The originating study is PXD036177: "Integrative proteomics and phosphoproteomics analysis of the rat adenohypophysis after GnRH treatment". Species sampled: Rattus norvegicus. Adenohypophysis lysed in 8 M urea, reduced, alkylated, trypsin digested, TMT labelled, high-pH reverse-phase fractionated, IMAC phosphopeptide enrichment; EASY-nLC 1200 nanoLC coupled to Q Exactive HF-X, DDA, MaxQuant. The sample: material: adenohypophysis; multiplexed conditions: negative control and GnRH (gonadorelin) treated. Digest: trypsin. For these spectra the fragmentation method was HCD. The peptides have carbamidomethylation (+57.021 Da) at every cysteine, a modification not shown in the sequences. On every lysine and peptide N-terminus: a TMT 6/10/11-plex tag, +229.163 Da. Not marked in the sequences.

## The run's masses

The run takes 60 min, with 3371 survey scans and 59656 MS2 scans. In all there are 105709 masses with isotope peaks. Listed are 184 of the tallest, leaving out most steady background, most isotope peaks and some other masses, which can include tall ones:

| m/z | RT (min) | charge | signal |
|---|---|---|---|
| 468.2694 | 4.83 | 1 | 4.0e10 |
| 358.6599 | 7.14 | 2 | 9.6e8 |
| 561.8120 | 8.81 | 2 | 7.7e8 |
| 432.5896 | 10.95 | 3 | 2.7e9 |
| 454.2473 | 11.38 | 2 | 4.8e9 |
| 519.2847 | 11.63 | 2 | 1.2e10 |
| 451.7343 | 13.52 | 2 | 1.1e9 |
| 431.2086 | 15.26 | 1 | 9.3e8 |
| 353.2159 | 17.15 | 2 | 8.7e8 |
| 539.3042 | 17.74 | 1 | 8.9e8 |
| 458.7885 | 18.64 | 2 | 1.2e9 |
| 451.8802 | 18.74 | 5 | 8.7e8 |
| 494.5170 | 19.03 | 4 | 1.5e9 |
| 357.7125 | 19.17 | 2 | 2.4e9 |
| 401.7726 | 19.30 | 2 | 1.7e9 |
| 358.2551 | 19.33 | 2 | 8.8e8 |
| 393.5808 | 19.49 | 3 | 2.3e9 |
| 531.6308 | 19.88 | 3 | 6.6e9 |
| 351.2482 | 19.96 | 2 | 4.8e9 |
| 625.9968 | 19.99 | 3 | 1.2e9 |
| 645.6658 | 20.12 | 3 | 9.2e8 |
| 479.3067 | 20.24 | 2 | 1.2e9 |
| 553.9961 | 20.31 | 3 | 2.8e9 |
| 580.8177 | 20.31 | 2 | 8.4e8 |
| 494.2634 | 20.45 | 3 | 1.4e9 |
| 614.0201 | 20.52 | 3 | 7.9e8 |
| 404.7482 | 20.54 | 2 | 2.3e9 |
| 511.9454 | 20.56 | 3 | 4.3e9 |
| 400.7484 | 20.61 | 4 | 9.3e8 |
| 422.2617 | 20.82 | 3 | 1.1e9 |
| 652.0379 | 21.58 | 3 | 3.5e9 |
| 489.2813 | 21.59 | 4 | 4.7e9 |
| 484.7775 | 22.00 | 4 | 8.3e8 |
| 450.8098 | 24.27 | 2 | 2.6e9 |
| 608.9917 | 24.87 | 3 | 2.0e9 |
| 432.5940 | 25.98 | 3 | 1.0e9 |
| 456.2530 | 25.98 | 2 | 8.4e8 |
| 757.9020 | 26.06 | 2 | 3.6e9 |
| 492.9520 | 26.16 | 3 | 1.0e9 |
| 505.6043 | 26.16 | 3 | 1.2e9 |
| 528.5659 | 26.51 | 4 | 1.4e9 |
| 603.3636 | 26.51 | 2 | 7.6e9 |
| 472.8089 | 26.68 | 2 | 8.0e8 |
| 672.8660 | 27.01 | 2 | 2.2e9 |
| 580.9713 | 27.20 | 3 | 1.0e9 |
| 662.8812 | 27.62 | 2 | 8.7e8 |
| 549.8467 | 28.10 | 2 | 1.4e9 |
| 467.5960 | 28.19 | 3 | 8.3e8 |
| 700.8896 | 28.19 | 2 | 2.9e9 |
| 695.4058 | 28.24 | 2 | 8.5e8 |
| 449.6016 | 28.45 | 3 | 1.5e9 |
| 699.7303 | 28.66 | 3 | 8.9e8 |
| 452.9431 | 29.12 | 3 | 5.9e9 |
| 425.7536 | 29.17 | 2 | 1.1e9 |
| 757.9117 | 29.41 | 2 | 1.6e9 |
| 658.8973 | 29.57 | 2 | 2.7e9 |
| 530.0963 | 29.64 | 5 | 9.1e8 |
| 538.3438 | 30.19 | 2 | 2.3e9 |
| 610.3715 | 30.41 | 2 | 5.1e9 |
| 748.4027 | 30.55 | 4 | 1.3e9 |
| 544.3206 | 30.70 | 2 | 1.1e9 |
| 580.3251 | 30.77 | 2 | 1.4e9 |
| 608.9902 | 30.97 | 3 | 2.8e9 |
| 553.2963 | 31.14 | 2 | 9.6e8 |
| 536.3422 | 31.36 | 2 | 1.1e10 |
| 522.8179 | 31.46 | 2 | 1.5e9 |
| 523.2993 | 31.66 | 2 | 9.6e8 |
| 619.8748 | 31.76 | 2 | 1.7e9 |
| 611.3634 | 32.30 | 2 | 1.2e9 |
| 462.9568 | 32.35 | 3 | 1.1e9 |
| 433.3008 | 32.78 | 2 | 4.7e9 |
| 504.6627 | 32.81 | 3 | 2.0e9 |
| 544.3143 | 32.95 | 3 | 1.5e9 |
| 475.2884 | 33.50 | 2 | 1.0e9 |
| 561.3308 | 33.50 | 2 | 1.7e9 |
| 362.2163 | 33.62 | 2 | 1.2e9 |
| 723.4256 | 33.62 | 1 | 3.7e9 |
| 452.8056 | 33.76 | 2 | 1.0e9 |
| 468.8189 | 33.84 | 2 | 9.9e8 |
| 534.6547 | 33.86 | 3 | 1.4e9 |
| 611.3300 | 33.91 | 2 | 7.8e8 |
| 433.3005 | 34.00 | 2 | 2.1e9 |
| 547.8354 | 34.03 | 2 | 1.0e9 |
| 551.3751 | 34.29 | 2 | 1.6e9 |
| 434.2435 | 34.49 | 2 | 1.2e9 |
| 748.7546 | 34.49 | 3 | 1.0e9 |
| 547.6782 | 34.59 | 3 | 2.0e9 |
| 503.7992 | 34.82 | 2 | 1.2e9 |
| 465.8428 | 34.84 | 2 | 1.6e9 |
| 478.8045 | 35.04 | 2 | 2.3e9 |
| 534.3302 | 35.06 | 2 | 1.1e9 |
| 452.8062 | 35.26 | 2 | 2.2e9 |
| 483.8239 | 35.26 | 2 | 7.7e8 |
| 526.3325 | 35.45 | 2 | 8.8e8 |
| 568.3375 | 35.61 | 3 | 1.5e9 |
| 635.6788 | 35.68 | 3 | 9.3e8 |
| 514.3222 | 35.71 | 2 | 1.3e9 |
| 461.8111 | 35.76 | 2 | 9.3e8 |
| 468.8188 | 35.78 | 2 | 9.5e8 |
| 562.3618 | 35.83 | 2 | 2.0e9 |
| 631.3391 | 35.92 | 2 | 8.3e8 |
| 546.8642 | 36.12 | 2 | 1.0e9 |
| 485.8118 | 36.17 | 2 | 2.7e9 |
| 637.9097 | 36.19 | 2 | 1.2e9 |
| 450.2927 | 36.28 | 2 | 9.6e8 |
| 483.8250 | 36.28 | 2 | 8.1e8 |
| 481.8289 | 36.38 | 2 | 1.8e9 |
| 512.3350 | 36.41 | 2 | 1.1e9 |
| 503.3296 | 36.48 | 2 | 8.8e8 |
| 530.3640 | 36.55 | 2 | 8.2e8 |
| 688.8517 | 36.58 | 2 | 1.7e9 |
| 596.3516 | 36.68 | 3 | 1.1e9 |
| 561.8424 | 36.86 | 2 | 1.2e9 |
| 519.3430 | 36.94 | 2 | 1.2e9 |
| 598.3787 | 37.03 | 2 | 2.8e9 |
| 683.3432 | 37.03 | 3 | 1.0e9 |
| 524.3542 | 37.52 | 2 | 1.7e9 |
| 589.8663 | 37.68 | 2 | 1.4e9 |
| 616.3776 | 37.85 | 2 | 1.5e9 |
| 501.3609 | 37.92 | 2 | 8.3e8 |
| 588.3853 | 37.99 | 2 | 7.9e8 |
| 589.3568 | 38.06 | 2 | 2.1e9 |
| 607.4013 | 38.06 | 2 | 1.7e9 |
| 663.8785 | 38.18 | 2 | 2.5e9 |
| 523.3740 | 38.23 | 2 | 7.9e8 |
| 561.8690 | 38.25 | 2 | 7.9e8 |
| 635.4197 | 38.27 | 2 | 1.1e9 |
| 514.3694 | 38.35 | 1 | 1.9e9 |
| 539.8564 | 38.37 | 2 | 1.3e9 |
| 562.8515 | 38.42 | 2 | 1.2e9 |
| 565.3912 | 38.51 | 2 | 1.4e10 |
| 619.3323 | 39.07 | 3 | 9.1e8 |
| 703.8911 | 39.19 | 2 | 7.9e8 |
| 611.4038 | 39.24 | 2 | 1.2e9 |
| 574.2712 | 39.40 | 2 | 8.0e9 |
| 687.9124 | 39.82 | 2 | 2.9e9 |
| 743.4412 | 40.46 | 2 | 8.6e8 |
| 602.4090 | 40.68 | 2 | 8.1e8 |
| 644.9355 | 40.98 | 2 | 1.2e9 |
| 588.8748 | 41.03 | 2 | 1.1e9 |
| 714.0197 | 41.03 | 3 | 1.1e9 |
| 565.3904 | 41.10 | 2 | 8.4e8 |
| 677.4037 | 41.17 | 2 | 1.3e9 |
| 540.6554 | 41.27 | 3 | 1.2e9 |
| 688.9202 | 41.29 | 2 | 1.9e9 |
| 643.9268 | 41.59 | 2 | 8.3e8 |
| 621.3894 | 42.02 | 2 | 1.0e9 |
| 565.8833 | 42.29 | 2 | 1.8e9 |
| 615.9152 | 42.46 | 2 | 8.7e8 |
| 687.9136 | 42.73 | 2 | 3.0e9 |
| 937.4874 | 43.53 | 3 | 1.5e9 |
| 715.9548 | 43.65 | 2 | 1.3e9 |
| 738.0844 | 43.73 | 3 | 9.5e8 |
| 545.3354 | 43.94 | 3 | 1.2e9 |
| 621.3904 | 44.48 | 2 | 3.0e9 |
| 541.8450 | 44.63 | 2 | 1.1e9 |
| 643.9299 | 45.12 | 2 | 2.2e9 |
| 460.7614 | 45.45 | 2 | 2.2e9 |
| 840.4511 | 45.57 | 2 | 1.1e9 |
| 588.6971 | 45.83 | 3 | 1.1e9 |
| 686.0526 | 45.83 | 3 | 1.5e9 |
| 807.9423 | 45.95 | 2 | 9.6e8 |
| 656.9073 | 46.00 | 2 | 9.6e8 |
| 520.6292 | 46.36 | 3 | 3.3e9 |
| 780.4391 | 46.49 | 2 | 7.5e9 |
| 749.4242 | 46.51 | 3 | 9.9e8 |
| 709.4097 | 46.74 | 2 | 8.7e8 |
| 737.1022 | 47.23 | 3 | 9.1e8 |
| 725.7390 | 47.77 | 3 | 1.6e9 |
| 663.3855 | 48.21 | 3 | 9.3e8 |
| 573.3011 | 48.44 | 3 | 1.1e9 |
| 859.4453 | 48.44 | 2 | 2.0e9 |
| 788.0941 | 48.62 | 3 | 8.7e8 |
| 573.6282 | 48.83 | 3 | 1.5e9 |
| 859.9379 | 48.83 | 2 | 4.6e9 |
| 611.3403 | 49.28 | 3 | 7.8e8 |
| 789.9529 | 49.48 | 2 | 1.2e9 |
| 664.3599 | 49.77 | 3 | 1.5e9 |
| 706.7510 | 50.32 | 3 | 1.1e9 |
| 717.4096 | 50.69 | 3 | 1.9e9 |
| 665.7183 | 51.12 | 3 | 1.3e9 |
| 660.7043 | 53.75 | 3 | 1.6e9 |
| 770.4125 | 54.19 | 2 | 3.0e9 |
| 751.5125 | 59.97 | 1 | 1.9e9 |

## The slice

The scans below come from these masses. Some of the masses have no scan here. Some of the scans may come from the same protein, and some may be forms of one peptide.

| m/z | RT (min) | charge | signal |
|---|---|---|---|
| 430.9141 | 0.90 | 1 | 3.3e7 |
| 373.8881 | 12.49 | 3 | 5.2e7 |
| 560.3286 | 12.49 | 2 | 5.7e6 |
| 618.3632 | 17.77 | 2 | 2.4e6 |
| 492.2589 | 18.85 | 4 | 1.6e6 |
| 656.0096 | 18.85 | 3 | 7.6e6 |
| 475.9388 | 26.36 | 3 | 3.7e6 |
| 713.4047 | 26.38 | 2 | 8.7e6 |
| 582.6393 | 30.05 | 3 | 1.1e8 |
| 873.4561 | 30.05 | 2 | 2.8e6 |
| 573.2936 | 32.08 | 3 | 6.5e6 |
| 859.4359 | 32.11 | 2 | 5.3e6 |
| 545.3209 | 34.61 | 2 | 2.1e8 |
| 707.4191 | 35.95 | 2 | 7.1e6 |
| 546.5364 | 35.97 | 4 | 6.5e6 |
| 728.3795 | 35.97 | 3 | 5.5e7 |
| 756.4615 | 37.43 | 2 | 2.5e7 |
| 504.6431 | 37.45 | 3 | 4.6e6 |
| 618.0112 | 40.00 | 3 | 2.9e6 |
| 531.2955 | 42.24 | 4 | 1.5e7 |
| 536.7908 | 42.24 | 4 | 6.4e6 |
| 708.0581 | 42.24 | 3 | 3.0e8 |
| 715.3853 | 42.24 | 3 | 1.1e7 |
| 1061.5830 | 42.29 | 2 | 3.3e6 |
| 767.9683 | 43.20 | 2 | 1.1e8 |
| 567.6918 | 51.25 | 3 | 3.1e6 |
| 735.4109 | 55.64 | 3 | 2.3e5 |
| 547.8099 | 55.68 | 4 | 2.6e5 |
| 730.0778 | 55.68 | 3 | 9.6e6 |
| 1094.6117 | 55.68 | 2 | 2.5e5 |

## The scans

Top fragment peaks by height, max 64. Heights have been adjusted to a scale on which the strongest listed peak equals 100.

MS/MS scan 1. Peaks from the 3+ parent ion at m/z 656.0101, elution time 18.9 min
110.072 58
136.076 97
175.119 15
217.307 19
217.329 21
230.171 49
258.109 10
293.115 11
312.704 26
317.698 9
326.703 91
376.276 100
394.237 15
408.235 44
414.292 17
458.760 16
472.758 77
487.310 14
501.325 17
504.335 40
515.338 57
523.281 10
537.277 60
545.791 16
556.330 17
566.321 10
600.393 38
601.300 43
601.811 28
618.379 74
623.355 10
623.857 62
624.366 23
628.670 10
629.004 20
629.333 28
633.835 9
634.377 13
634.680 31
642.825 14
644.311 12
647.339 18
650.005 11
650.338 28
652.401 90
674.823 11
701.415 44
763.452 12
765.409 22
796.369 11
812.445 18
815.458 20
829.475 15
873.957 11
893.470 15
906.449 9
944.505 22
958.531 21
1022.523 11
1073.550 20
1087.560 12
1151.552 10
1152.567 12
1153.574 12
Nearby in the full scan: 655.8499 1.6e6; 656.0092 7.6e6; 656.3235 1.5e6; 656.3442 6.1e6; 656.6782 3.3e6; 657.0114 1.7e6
Plausible peptides:
  AITHYEEQM(ox)NQK (0.99)
Protein: Guanylate-binding protein 2 (Gbp2, Q63663)
Interpreted peaks:
imm. H	110.07
imm. Y	136.08
tag ion	230.17
internal EQ	258.11
internal YE	293.12
b4-H2O++	317.70
b4++	326.70
y1+	376.28
b5++	408.24
b2+	414.29
b6++	472.76
y2-NH3+	487.31
y2+	504.34
b3+	515.34
b7++	537.28
b8++	601.30
y3+	618.38
b4-H2O+	634.38
parent-CH4SO+++	634.68
parent-H2O+++	650.01
parent-NH3+++	650.34
b4+	652.40
b9++	674.82
y4-CH4SO+	701.42
y4+	765.41
b5+	815.46
y5-CH4SO+	829.48
y5+	893.47
b6+	944.51
y6+	1022.52
b7+	1073.55
y7-CH4SO+	1087.56
y7+	1151.55

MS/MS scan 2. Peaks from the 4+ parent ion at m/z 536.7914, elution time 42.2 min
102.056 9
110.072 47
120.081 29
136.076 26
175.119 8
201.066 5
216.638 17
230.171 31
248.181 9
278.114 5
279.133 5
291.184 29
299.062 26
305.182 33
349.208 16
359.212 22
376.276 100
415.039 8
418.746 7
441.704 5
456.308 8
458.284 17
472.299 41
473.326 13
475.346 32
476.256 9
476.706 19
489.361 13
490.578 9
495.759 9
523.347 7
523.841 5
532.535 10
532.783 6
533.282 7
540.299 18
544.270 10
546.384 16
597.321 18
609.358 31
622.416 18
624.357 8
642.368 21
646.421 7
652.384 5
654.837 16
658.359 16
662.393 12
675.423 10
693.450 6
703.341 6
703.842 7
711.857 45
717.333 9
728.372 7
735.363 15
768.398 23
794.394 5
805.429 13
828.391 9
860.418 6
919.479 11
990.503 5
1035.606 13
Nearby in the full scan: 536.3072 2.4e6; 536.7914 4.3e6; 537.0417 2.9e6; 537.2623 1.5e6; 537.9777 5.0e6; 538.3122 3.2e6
Plausible peptides:
  ELHLNDNPLGDEGLK plus a sodium ion in place of a proton (+21.982 Da), site not determined (0.90)
Protein: Ribonuclease inhibitor (Rnh1, P29315)
Interpreted peaks:
imm. E	102.06
imm. H	110.07
tag ion	230.17
b3++	305.18
b1+	359.21
y1+	376.28
b5++	418.75
b2+	472.30
b6++	476.26
y2+	489.36
parent-NH3++++	532.54
parent-NH3++++ iso1	532.78
b7++	533.28
y8++	540.30
y3+	546.38
y9++	597.32
b3+	609.36
y10++	654.84
y4+	675.42
y11-NH3++	703.34
y11-NH3++ iso1	703.84
y11++	711.86
b11++	735.36
y12++	768.40
b13++	828.39

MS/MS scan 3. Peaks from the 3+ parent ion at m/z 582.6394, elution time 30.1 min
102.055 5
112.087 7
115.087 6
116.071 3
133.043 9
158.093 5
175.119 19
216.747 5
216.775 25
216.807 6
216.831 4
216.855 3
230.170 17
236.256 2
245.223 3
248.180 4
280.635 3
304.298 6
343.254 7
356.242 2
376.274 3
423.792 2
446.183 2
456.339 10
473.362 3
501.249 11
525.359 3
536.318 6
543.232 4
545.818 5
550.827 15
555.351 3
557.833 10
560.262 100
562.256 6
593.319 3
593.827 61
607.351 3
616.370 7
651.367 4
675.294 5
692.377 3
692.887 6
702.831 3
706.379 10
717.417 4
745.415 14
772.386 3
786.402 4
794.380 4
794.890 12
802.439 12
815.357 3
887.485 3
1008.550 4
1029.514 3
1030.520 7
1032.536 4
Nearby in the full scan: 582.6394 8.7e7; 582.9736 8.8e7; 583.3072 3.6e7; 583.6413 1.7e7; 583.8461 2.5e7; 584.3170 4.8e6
Plausible peptides:
  LLCEGLRDPQCR (0.99)
Protein: Ribonuclease inhibitor (Rnh1, P29315)
Interpreted peaks:
imm. E	102.06
imm. R-NH3	112.09
imm. C(cam)	133.04
y1-NH3+	158.09
y1+	175.12
tag ion	230.17
y4++	280.64
b1+	343.25
y3-NH3+	446.18
b2+	456.34
y8++	501.25
b7++	536.32
y4-NH3+	543.23
y4+	560.26
b8++	593.83
b3+	616.37
y5+	675.29
b10++	706.38
a4+	717.42
b4+	745.42
b11++	786.40
b5+	802.44

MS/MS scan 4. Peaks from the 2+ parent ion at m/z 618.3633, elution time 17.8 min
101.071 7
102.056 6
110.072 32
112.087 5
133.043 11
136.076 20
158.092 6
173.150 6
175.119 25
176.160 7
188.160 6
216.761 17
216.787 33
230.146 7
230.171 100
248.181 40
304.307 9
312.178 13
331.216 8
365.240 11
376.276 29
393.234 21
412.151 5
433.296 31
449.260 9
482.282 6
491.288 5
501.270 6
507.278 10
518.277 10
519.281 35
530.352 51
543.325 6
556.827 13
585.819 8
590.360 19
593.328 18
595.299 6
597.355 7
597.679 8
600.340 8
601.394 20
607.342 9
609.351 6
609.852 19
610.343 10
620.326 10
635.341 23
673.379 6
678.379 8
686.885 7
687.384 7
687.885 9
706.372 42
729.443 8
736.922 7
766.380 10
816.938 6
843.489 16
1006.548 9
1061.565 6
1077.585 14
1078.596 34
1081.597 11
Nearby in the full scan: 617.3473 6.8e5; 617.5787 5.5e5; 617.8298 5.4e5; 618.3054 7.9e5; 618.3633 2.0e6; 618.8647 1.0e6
Plausible peptides:
  YNQAPGK (0.99)
Protein: Guanylate-binding protein 2 (Gbp2, Q63663)
Interpreted peaks:
imm. Q	101.07
imm. Y	136.08
tag ion	230.17
a1+	365.24
y1+	376.28
b1+	393.23
y2+	433.30
b2+	507.28
y3+	530.35
y4+	601.39
a3+	607.34
parent-H2O++	609.35
parent-NH3++	609.85
b3+	635.34
a4+	678.38
b4+	706.37
y5+	729.44
y6+	843.49

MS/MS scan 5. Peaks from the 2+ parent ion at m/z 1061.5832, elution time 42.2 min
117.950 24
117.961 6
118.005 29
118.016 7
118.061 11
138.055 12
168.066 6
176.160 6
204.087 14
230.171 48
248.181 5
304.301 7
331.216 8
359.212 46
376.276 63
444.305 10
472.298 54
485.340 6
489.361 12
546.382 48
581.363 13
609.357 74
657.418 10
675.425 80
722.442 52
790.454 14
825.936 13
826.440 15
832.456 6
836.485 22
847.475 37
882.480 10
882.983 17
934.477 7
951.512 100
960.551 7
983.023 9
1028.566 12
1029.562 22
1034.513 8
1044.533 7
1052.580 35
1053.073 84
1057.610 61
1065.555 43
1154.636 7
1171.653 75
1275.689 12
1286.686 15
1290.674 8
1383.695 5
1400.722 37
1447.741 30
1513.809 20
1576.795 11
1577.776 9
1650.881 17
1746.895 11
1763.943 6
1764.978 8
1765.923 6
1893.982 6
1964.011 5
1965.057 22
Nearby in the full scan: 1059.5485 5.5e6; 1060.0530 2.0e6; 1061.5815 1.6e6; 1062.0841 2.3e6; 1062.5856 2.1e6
Against scan 2, this peptide measures about 21.98 Da lighter. Shared peaks include that scan's b1+, b2+, b3+, y1+, y2+, y3+ and y4+.
Plausible peptides:
  ELHLNDNPLGDEGLK (0.99)
Protein: Ribonuclease inhibitor (Rnh1, P29315)
Interpreted peaks:
tag ion	230.17
a1+	331.22
b1+	359.21
y1+	376.28
a2+	444.31
b2+	472.30
y2+	489.36
y3+	546.38
a3+	581.36
b3+	609.36
y4-H2O+	657.42
y4+	675.43
b4+	722.44
y5+	790.45
y13++	825.94
y13++ iso1	826.44
b5+	836.49
y6+	847.48
y14++	882.48
y14++ iso1	882.98
b6-NH3+	934.48
b6+	951.51
y7+	960.55
parent-H2O++	1052.58
parent-NH3++	1053.07
y8+	1057.61
b7+	1065.56
y9-NH3+	1154.64
y9+	1171.65
b9+	1275.69
y10+	1286.69
y11-NH3+	1383.70
y11+	1400.72
b11+	1447.74
y12+	1513.81
b12+	1576.80
y13+	1650.88
b14+	1746.90
y14+	1763.94

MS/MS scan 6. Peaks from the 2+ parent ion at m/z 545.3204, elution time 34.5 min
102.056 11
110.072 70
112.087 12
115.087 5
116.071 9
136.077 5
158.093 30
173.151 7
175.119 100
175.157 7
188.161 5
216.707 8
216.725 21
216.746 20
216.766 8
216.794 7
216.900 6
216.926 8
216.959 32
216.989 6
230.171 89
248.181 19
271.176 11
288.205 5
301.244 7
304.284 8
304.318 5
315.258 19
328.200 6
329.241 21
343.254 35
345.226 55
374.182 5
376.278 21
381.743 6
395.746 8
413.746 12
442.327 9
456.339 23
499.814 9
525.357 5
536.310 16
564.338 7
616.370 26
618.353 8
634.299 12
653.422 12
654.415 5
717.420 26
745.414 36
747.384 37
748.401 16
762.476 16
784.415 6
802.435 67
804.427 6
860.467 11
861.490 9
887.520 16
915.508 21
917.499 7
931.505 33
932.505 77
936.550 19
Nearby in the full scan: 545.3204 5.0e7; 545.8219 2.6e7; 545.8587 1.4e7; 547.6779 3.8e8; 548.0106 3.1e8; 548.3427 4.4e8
Relative to scan 3, this peptide measures about 656.27 Da lighter. Recurring here: that scan's b1+, b2+, b3+, b4+, b5+ and y1+.
Plausible peptides:
  LLCEGLR (0.99)
Protein: Ribonuclease inhibitor (Rnh1, P29315)
Interpreted peaks:
imm. E	102.06
imm. R-NH3	112.09
y1-NH3+	158.09
y1+	175.12
tag ion	230.17
y2-NH3+	271.18
y2+	288.21
a1+	315.26
y3-NH3+	328.20
b1+	343.25
y3+	345.23
b2+	456.34
parent-H2O++	536.31
b3+	616.37
y5+	634.30
a4+	717.42
b4+	745.41
y6+	747.38
b5+	802.44

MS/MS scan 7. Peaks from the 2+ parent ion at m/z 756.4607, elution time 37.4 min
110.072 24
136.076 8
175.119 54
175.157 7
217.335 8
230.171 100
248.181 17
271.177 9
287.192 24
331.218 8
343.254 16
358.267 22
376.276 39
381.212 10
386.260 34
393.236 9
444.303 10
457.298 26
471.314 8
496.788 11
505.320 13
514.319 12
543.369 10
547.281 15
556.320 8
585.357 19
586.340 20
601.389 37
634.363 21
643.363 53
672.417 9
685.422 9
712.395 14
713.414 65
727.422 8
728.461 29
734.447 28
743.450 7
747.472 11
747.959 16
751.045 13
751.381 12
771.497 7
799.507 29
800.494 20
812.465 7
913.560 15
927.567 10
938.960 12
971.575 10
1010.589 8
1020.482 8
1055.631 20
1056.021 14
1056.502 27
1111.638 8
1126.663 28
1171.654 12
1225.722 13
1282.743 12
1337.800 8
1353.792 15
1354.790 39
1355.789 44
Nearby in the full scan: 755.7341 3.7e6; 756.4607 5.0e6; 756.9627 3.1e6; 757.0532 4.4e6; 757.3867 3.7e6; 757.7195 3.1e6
Plausible peptides:
  GVAGAQPTVTLLR (0.99)
Protein: Prolow-density lipoprotein receptor-related protein 1 (Lrp1, G3V928)
Interpreted peaks:
y1+	175.12
tag ion	230.17
y2-NH3+	271.18
b1+	287.19
a2+	358.27
b2+	386.26
b3+	457.30
b4+	514.32
b5+	585.36
y6-NH3+	685.42
b6+	713.41
parent-NH3++	747.96
y7+	799.51
y8+	927.57
b9+	1010.59
y10+	1055.63
b10+	1111.64
y11+	1126.66
y12+	1225.72
b12+	1337.80

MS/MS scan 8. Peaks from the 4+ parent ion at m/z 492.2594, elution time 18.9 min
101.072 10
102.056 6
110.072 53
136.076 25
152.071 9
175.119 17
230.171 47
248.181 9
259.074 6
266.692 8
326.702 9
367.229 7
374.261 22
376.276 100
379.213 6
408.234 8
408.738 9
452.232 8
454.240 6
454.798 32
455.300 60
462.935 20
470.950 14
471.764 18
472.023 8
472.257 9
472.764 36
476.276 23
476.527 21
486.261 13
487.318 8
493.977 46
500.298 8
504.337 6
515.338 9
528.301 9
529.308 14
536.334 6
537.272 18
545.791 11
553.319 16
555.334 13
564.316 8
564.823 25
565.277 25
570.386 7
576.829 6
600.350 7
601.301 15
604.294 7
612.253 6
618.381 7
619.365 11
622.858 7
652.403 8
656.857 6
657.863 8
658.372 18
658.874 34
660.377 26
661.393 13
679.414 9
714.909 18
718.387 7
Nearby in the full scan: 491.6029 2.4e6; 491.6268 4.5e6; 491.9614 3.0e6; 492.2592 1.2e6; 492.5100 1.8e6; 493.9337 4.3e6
Same neutral mass as scan 1, in a different charge state and at about the same time. The peaks in common include scan 1's b4++, b5++, b6++, b7++, b8++, y1+, y2+ and y3+.
Plausible peptides:
  AITHYEEQM(ox)NQK (0.99)
Protein: Guanylate-binding protein 2 (Gbp2, Q63663)
Interpreted peaks:
imm. Q	101.07
imm. E	102.06
imm. H	110.07
imm. Y	136.08
tag ion	230.17
b4++	326.70
y1+	376.28
b5++	408.23
b6++	472.76
y2+	504.34
b3+	515.34
b7++	537.27
b8++	601.30
y3+	618.38
b4+	652.40

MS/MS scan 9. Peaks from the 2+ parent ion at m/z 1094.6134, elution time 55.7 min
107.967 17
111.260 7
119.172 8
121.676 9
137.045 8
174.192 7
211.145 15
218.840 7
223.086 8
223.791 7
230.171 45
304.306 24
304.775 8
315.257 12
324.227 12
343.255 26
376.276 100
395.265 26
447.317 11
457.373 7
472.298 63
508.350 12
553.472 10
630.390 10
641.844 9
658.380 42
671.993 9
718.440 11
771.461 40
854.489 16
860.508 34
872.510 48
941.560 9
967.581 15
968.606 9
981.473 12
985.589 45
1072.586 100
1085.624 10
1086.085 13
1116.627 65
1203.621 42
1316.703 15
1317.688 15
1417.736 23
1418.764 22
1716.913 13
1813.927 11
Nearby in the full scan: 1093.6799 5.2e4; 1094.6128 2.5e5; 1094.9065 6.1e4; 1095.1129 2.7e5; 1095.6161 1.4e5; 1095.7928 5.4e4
Plausible peptides:
  LEWLTLMPDAANLDK (0.99)
Protein: Extended synaptotagmin 2 (Esyt2, A0ABK0L8J3)
Interpreted peaks:
tag ion	230.17
a1+	315.26
b1+	343.26
y1+	376.28
b2+	472.30
a3+	630.39
b3+	658.38
y4+	718.44
b4+	771.46
b5-H2O+	854.49
y6+	860.51
b5+	872.51
b6-H2O+	967.58
b6+	985.59
y8+	1072.59
parent-H2O++	1085.62
parent-NH3++	1086.09
b7+	1116.63
y9+	1203.62
y10+	1316.70
y11+	1417.74
y13+	1716.91

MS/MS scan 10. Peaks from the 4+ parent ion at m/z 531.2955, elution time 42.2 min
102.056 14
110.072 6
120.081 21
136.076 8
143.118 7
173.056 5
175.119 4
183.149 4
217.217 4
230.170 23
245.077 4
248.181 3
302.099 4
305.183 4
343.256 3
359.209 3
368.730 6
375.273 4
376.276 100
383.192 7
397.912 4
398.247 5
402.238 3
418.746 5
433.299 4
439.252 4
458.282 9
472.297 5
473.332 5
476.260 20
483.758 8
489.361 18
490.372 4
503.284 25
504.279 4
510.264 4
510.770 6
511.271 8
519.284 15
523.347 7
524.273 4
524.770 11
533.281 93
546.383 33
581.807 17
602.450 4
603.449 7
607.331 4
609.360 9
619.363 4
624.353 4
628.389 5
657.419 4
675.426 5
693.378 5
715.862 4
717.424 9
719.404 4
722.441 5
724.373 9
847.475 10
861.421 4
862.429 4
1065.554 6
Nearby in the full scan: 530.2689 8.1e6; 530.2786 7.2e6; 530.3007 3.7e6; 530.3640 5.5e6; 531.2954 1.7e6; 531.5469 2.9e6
Same neutral mass as scan 5, at another charge and at about the same time. The peaks in common include that scan's b3+, b4+, b7+, y1+, y2+, y3+, y4+ and y6+.
Plausible peptides:
  ELHLNDNPLGDEGLK (0.99)
Protein: Ribonuclease inhibitor (Rnh1, P29315)
Interpreted peaks:
imm. E	102.06
imm. H	110.07
internal GD	173.06
tag ion	230.17
internal DE	245.08
internal GDE	302.10
b3++	305.18
y1+	376.28
internal PLGD	383.19
b5++	418.75
b2+	472.30
b6++	476.26
y2+	489.36
b7-H2O++	524.27
b7-NH3++	524.77
b7++	533.28
y3+	546.38
b8++	581.81
b3+	609.36
y4-H2O+	657.42
y4+	675.43
b11-NH3++	715.86
b4+	722.44
b11++	724.37
y6+	847.48
b7+	1065.55

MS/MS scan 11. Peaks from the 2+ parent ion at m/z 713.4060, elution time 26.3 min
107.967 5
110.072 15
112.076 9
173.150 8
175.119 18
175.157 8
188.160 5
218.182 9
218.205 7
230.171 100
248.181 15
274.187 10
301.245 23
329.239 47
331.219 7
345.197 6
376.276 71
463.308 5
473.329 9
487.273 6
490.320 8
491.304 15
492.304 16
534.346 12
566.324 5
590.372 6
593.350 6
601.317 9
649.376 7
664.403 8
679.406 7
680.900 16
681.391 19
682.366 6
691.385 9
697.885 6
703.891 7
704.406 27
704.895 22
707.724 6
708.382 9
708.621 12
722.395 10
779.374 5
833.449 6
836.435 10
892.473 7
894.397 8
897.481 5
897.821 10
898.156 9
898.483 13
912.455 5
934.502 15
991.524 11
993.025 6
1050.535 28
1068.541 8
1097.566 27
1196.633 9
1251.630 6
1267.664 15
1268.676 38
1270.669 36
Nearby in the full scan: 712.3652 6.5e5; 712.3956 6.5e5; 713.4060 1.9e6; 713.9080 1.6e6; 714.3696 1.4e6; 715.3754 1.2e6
Plausible peptides:
  VYTENVDK (0.99)
Protein: Extended synaptotagmin 2 (Esyt2, A0ABK0L8J3)
Interpreted peaks:
tag ion	230.17
a1+	301.25
b1+	329.24
y1+	376.28
y2+	491.30
b2+	492.30
y3+	590.37
b3+	593.35
y4+	704.41
parent-NH3++	704.90
b4+	722.40
y5+	833.45
b5+	836.44
y6+	934.50
b7+	1050.54
y7+	1097.57

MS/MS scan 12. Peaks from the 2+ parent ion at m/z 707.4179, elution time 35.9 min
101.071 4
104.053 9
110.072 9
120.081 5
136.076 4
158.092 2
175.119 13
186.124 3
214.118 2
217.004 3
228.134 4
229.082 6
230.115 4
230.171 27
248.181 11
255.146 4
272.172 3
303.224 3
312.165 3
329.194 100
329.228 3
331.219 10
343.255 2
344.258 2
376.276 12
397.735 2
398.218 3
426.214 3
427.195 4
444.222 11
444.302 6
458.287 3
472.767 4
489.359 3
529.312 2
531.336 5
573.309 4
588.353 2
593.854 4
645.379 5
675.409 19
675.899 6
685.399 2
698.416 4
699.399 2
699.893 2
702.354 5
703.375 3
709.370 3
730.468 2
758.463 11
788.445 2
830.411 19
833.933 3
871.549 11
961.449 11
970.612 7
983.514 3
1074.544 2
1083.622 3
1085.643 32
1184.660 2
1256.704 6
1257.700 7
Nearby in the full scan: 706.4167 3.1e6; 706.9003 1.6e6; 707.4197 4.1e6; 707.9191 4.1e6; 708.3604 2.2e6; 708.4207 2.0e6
Plausible peptides:
  TLSGGIIVN(deam)GPR (0.99)
Protein: Guanylate-binding protein 2 (Gbp2, Q63663)
Interpreted peaks:
y1-NH3+	158.09
y1+	175.12
internal GGI	228.13
tag ion	230.17
y2-NH3+	255.15
y2+	272.17
a1+	303.22
y3-NH3+	312.17
y3+	329.19
b1+	331.22
y4-H2O+	426.21
y4-NH3+	427.20
y4+	444.22
b2+	444.30
b3+	531.34
b4+	588.35
b5+	645.38
parent-H2O++	698.42
a6+	730.47
b6+	758.46
b7+	871.55
b8+	970.61
y11+	1083.62
b9+	1085.64

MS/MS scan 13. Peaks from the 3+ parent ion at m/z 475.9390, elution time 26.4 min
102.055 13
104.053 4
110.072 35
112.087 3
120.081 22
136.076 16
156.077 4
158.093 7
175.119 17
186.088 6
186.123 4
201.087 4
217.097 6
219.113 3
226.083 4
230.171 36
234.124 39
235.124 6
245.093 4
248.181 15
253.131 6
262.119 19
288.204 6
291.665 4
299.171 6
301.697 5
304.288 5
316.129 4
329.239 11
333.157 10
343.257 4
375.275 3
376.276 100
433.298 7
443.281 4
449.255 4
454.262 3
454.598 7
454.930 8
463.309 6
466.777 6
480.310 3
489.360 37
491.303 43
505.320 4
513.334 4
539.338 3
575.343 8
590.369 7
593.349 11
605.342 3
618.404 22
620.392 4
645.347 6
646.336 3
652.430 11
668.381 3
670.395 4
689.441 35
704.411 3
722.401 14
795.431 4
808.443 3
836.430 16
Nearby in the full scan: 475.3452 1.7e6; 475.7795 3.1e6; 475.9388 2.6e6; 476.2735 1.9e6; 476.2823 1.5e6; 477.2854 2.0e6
The same neutral mass as scan 11, in a different charge state and at about the same time. Recurring here: scan 11's b1+, b3+, b4+, b5+, y1+, y2+, y3+ and y4+.
Plausible peptides:
  VYTENVDK (0.99)
Protein: Extended synaptotagmin 2 (Esyt2, A0ABK0L8J3)
Interpreted peaks:
imm. E	102.06
imm. Y	136.08
tag ion	230.17
b1+	329.24
y1+	376.28
y2+	491.30
b3-H2O+	575.34
y3+	590.37
b3+	593.35
y4+	704.41
b4+	722.40
a5+	808.44
b5+	836.43

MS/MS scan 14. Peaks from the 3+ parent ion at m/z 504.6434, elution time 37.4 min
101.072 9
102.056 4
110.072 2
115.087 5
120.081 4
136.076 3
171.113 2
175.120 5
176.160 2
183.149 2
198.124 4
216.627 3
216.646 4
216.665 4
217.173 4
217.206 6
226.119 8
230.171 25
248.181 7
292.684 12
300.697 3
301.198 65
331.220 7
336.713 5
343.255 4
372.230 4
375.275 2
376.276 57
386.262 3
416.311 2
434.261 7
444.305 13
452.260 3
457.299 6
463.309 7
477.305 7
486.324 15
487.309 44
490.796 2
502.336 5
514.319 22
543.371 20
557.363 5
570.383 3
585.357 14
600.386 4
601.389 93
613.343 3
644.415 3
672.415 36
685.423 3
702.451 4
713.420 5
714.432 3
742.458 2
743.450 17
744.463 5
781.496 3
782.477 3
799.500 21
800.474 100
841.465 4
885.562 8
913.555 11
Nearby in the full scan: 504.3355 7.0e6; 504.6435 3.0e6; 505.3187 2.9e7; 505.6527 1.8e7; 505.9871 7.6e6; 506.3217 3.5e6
Same neutral mass as scan 7, in a different charge state and at about the same time. Recurring here: scan 7's b2+, b3+, b4+, b5+, b6+, y1+ and y7+.
Plausible peptides:
  GVAGAQPTVTLLR (0.90)
Protein: Prolow-density lipoprotein receptor-related protein 1 (Lrp1, G3V928)
Interpreted peaks:
imm. Q	101.07
y1+	175.12
tag ion	230.17
b2+	386.26
b3+	457.30
a4+	486.32
y9-H2O++	490.80
y4+	502.34
b4+	514.32
a5+	557.36
b5+	585.36
y6-NH3+	685.42
y6+	702.45
b6+	713.42
y7-H2O+	781.50
y7-NH3+	782.48
y7+	799.50
Probable co-eluting peptide: TLVEAGLPQK, charge 3, m/z 505.32; its peaks: y1+ 376.28, b2+ 444.31, b3+ 543.37, y3+ 601.39, b4+ 672.42, b5+ 743.45, b6+ 800.47, b7+ 913.56

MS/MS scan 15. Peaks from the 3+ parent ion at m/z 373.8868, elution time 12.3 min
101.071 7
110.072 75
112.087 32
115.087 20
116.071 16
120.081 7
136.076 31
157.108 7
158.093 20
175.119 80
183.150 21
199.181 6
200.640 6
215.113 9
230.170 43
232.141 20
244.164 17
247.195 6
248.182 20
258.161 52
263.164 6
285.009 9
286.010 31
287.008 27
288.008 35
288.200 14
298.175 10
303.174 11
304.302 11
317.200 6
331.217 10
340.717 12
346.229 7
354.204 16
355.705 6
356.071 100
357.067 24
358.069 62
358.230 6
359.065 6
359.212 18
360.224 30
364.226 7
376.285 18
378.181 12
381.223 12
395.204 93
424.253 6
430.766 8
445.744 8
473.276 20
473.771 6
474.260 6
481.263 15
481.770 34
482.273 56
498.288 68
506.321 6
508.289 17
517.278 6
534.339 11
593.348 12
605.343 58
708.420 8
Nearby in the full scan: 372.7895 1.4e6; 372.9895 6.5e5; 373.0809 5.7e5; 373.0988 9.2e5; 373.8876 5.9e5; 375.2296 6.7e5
Plausible peptides:
  ERPIYGR (0.99)
Protein: Emerin (Emd, Q63190)
Interpreted peaks:
imm. R-NH3	112.09
imm. Y	136.08
y1-H2O+	157.11
y1-NH3+	158.09
y1+	175.12
y2-NH3+	215.11
tag ion	230.17
y2+	232.14
b2++	258.16
b3-NH3++	298.18
y5++	303.17
a1+	331.22
b1+	359.21
y3-NH3+	378.18
y6++	381.22
y3+	395.20
b6++	473.28
b2-NH3+	498.29
y4+	508.29
y5+	605.34
b4-NH3+	708.42

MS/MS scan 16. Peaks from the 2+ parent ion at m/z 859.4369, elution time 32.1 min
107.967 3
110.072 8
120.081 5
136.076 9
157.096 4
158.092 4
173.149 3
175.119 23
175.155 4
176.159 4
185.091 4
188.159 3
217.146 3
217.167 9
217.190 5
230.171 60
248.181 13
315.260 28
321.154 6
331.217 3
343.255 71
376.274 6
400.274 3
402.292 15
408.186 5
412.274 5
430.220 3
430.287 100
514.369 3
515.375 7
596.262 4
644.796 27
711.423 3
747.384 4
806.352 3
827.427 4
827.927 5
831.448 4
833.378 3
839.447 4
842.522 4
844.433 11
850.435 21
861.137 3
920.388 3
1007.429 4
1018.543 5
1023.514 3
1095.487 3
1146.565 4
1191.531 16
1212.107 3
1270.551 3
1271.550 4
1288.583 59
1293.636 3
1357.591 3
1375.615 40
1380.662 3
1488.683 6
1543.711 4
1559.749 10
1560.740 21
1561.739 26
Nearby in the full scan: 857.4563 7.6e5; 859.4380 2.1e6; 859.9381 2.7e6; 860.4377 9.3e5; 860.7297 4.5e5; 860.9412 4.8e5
Plausible peptides:
  LSPPSSSSSSFSYR (0.99)
Protein: Emerin (Emd, Q63190)
Interpreted peaks:
imm. F	120.08
imm. Y	136.08
internal SP-CO	157.10
y1-NH3+	158.09
y1+	175.12
internal SP	185.09
tag ion	230.17
a1+	315.26
y2-NH3+	321.15
b1+	343.26
a2+	402.29
y3-NH3+	408.19
b2-H2O+	412.27
b2+	430.29
y11++	596.26
y12++	644.80
b5+	711.42
y7+	833.38
parent-H2O++	850.44
y9+	1007.43
y11+	1191.53
y12-H2O+	1270.55
y12-NH3+	1271.55
y12+	1288.58
b11+	1293.64
y13-H2O+	1357.59
y13+	1375.62
b12+	1380.66

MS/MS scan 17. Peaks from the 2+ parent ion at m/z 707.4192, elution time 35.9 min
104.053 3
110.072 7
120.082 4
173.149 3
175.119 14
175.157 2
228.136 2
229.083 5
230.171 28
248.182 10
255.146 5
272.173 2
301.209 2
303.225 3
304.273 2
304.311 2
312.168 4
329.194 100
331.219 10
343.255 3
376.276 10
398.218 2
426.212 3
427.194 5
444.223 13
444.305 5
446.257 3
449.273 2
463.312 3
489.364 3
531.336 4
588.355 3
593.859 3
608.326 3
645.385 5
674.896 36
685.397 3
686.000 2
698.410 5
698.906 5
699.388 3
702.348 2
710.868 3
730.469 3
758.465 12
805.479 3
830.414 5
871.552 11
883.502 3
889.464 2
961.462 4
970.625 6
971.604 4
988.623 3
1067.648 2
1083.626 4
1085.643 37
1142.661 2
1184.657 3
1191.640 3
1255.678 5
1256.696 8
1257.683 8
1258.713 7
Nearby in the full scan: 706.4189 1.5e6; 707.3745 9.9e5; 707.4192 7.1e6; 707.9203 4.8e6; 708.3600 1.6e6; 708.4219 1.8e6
Same precursor as scan 12 and at about the same time. Recurring here: that scan's b7+, b8+, b9+, y1+, y2+, y3+, y4+ and y11+.
Plausible peptides:
  TLSGGIIVN(deam)GPR (0.99)
Protein: Guanylate-binding protein 2 (Gbp2, Q63663)
Interpreted peaks:
y1+	175.12
internal GGI	228.14
tag ion	230.17
y2-NH3+	255.15
y2+	272.17
a1+	303.23
y3-NH3+	312.17
y3+	329.19
b1+	331.22
y4-H2O+	426.21
y4-NH3+	427.19
y4+	444.22
b2+	444.31
b3+	531.34
b4+	588.36
b5+	645.39
parent-H2O++	698.41
parent-NH3++	698.91
a6+	730.47
b6+	758.47
b7+	871.55
y9+	883.50
b8+	970.63
b9-H2O+	1067.65
y11+	1083.63
b9+	1085.64
b10+	1142.66

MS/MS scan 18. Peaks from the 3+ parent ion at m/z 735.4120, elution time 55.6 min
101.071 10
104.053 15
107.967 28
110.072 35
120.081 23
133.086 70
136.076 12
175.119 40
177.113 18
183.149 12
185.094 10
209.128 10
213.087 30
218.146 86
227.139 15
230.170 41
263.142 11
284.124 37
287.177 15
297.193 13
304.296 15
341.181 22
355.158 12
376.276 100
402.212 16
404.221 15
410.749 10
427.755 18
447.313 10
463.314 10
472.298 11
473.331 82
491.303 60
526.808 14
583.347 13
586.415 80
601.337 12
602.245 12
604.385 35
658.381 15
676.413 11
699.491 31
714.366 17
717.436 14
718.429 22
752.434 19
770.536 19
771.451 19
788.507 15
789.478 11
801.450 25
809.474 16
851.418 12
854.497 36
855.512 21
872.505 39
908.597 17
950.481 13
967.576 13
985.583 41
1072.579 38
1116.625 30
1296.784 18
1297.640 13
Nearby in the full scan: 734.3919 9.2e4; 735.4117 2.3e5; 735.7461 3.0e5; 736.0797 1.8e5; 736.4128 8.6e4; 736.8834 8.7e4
Compared with scan 9, this peptide measures about 16.00 Da heavier. Recurring here: that scan's b2+, b3+, b4+, b5+, b6+, y1+, y4+ and y8+.
Plausible peptides:
  LEWLTLM(ox)PDAANLDK (0.90)
Protein: Extended synaptotagmin 2 (Esyt2, A0ABK0L8J3)
Interpreted peaks:
imm. M	104.05
tag ion	230.17
internal PDA	284.12
y1+	376.28
b2+	472.30
y2+	491.30
y3+	604.39
b3+	658.38
y4+	718.43
b4+	771.45
y5+	789.48
b5-H2O+	854.50
b5+	872.51
b6-H2O+	967.58
b6+	985.58
y8+	1072.58

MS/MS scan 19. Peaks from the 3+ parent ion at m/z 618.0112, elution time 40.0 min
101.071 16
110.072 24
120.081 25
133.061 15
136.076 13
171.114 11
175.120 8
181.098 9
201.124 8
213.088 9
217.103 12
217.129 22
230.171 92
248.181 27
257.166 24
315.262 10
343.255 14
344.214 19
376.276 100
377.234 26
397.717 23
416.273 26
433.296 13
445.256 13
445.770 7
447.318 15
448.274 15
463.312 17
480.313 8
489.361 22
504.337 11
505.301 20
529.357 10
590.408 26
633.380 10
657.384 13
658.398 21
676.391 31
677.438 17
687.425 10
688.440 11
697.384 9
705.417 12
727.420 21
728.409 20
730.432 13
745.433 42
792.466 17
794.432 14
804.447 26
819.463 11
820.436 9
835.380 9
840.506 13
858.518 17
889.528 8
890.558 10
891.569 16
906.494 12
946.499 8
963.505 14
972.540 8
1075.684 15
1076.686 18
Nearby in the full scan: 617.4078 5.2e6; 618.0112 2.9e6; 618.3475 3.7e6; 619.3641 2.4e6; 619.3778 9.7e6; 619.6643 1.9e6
Plausible peptides:
  FQLSNSGPN(deam)STLK (0.98)
Protein: Extended synaptotagmin 2 (Esyt2, A0ABK0L8J3)
Interpreted peaks:
imm. Q	101.07
imm. F	120.08
tag ion	230.17
y1+	376.28
b1+	377.23
y6++	445.26
y2+	489.36
b2+	505.30
y3+	590.41
y4+	677.44
b4+	705.42
y5+	792.47
b5+	819.46
y6+	889.53
b6+	906.49
b7-NH3+	946.50
b7+	963.51

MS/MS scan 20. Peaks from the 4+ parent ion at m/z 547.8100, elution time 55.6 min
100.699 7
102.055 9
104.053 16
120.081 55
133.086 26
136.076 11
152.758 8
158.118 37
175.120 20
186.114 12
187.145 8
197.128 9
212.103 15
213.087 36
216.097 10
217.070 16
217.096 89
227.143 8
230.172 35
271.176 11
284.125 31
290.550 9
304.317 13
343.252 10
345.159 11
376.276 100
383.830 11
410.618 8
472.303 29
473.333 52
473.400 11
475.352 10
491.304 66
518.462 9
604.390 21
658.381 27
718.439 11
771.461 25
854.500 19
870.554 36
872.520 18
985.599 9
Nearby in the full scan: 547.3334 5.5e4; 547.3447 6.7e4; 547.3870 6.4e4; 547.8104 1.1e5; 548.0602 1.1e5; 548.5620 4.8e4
Same neutral mass as scan 9, in a different charge state and at about the same time. Shared peaks include that scan's b1+, b2+, b3+, b4+, b5+, b6+, y1+ and y4+.
Plausible peptides:
  LEWLTLMPDAANLDK (0.99)
Protein: Extended synaptotagmin 2 (Esyt2, A0ABK0L8J3)
Interpreted peaks:
imm. E	102.06
imm. M	104.05
tag ion	230.17
internal PDA	284.13
b1+	343.25
y1+	376.28
b2+	472.30
y2+	491.30
y3+	604.39
b3+	658.38
y4+	718.44
b4+	771.46
b5-H2O+	854.50
b5+	872.52
b6+	985.60

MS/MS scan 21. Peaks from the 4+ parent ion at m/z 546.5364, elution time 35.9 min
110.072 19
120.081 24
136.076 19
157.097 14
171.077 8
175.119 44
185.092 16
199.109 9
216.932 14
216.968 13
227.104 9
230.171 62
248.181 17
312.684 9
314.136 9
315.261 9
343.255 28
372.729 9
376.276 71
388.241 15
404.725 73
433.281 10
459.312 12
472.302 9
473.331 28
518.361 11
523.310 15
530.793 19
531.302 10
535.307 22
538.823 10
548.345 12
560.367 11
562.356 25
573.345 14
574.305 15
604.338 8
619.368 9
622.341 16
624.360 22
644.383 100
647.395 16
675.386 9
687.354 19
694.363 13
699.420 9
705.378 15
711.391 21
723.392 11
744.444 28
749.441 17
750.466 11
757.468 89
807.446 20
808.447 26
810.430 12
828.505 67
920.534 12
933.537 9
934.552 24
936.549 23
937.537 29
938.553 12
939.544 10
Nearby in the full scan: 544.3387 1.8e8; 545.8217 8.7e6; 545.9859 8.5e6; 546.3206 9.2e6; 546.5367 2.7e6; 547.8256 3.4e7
Plausible peptides:
  TGFSTSPESPYTHWK (0.99)
Protein: Protein arginine N-methyltransferase 1 (Prmt1, Q63009)
Interpreted peaks:
imm. H	110.07
imm. F	120.08
imm. Y	136.08
tag ion	230.17
internal SPE	314.14
y1+	376.28
b2+	388.24
y6++	530.79
b3+	535.31
y2+	562.36
y7++	574.31
b4-H2O+	604.34
b4+	622.34
y9++	687.35
y3+	699.42
b5-H2O+	705.38
b5+	723.39
b6+	810.43
Probable co-eluting peptide: EITALAPSTM(ox)K, charge 3, m/z 545.99; its peaks: y2+ 523.31, b3+ 573.35, y3+ 624.36, b4+ 644.38, y4+ 711.39, b5+ 757.47, y5+ 808.45, b6+ 828.51

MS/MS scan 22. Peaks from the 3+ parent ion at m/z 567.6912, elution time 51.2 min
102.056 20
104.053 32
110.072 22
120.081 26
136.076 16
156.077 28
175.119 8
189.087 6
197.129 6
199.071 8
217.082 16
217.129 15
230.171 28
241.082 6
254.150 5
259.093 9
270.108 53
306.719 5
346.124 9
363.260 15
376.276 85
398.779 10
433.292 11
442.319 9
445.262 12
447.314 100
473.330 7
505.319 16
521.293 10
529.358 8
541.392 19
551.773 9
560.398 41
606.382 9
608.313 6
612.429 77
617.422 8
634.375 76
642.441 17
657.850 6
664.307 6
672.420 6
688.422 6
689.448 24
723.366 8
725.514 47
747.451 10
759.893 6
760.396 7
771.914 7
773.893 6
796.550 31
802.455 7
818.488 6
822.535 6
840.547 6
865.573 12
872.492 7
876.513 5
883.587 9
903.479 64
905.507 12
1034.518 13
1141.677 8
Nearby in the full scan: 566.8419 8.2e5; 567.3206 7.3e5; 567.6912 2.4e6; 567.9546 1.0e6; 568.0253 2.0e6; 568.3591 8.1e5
Plausible peptides:
  VLVALASEELAK (0.99)
Protein: Extended synaptotagmin 2 (Esyt2, A0ABK0L8J3)
Interpreted peaks:
imm. E	102.06
internal SE-CO	189.09
internal SE-H2O	199.07
internal SE	217.08
tag ion	230.17
internal EE-H2O	241.08
internal EE	259.09
internal SEE	346.12
y1+	376.28
b2+	442.32
y2+	447.31
b3+	541.39
y3+	560.40
b4+	612.43
y4-NH3+	672.42
y4+	689.45
b5+	725.51
b6+	796.55
y5+	818.49
b7-H2O+	865.57
b7+	883.59
y6+	905.51
b9+	1141.68

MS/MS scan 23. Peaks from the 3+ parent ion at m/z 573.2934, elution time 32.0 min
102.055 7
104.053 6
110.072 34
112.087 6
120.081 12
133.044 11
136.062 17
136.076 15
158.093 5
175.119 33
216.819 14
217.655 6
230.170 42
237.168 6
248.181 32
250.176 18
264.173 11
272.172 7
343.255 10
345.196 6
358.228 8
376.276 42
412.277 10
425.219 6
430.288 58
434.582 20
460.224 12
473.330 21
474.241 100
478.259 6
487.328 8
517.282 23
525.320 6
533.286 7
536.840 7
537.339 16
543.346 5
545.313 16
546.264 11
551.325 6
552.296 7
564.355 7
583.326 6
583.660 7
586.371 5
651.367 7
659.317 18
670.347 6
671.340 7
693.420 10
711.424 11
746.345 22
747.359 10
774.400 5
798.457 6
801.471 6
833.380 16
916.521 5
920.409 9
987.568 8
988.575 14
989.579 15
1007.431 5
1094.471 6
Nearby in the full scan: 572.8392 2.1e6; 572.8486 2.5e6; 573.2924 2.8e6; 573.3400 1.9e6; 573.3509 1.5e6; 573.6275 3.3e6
The same neutral mass as scan 16, in a different charge state and at about the same time. Recurring here: that scan's b1+, b2+, b5+, y1+, y7+ and y9+.
Plausible peptides:
  LSPPSSSSSSFSYR (0.99)
Protein: Emerin (Emd, Q63190)
Interpreted peaks:
imm. R-NH3	112.09
imm. F	120.08
imm. Y	136.08
y1-NH3+	158.09
y1+	175.12
tag ion	230.17
b1+	343.26
b2-H2O+	412.28
y3+	425.22
b2+	430.29
y5+	659.32
b5-H2O+	693.42
b5+	711.42
y6+	746.35
b6+	798.46
y7+	833.38
y8+	920.41
y9+	1007.43
y10+	1094.47

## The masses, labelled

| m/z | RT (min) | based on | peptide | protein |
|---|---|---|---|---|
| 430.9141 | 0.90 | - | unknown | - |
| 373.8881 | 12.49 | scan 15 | ERPIYGR | Emd |
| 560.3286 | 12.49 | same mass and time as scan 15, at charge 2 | ERPIYGR | Emd |
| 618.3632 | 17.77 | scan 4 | YNQAPGK | Gbp2 |
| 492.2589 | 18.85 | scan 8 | AITHYEEQM(ox)NQK | Gbp2 |
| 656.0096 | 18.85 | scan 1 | AITHYEEQM(ox)NQK | Gbp2 |
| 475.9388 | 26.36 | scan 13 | VYTENVDK | Esyt2 |
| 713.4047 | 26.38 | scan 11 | VYTENVDK | Esyt2 |
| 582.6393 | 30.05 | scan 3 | LLCEGLRDPQCR | Rnh1 |
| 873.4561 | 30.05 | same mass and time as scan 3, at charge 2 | LLCEGLRDPQCR | Rnh1 |
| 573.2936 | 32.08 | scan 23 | LSPPSSSSSSFSYR | Emd |
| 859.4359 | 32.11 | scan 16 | LSPPSSSSSSFSYR | Emd |
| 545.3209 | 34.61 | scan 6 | LLCEGLR | Rnh1 |
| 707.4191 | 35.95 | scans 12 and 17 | TLSGGIIVN(deam)GPR | Gbp2 |
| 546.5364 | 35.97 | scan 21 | TGFSTSPESPYTHWK | Prmt1 |
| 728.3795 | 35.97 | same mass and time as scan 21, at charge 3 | TGFSTSPESPYTHWK | Prmt1 |
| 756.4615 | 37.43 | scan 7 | GVAGAQPTVTLLR | Lrp1 |
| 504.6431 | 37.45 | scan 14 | GVAGAQPTVTLLR | Lrp1 |
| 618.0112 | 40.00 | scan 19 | FQLSNSGPN(deam)STLK | Esyt2 |
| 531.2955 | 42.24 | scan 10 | ELHLNDNPLGDEGLK | Rnh1 |
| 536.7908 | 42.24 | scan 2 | ELHLNDNPLGDEGLK plus a sodium ion in place of a proton (+21.982 Da), site not determined | Rnh1 |
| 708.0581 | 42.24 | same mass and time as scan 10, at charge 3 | ELHLNDNPLGDEGLK | Rnh1 |
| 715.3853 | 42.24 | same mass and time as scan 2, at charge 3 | ELHLNDNPLGDEGLK with a sodium ion in place of a proton (+21.982 Da); the site is not settled | Rnh1 |
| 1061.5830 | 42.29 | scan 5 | ELHLNDNPLGDEGLK | Rnh1 |
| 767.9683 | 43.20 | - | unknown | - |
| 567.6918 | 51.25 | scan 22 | VLVALASEELAK | Esyt2 |
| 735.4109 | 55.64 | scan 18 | LEWLTLM(ox)PDAANLDK | Esyt2 |
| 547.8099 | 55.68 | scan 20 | LEWLTLMPDAANLDK | Esyt2 |
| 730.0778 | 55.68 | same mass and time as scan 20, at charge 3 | LEWLTLMPDAANLDK | Esyt2 |
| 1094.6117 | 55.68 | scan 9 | LEWLTLMPDAANLDK | Esyt2 |

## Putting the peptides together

- Scans 1, 4, 8, 12 and 17: 3 peptides of Guanylate-binding protein 2 (Gbp2, Q63663). These scans cover residues 279-290, 329-340 and 445-451 of its 589 residues.
- Scans 2, 3, 5, 6 and 10: 3 peptides of Ribonuclease inhibitor (Rnh1, P29315). These scans cover residues 112-138 of its 456 residues.
- Scans 9, 11, 13, 18, 19, 20 and 22: 4 peptides of Extended synaptotagmin 2 (Esyt2, A0ABK0L8J3). These scans cover residues 178-185, 427-441, 614-626 and 870-881 of its 900 residues.
- Scans 15, 16 and 23: 2 peptides of Emerin (Emd, Q63190). These scans cover residues 48-61 and 152-158 of its 260 residues.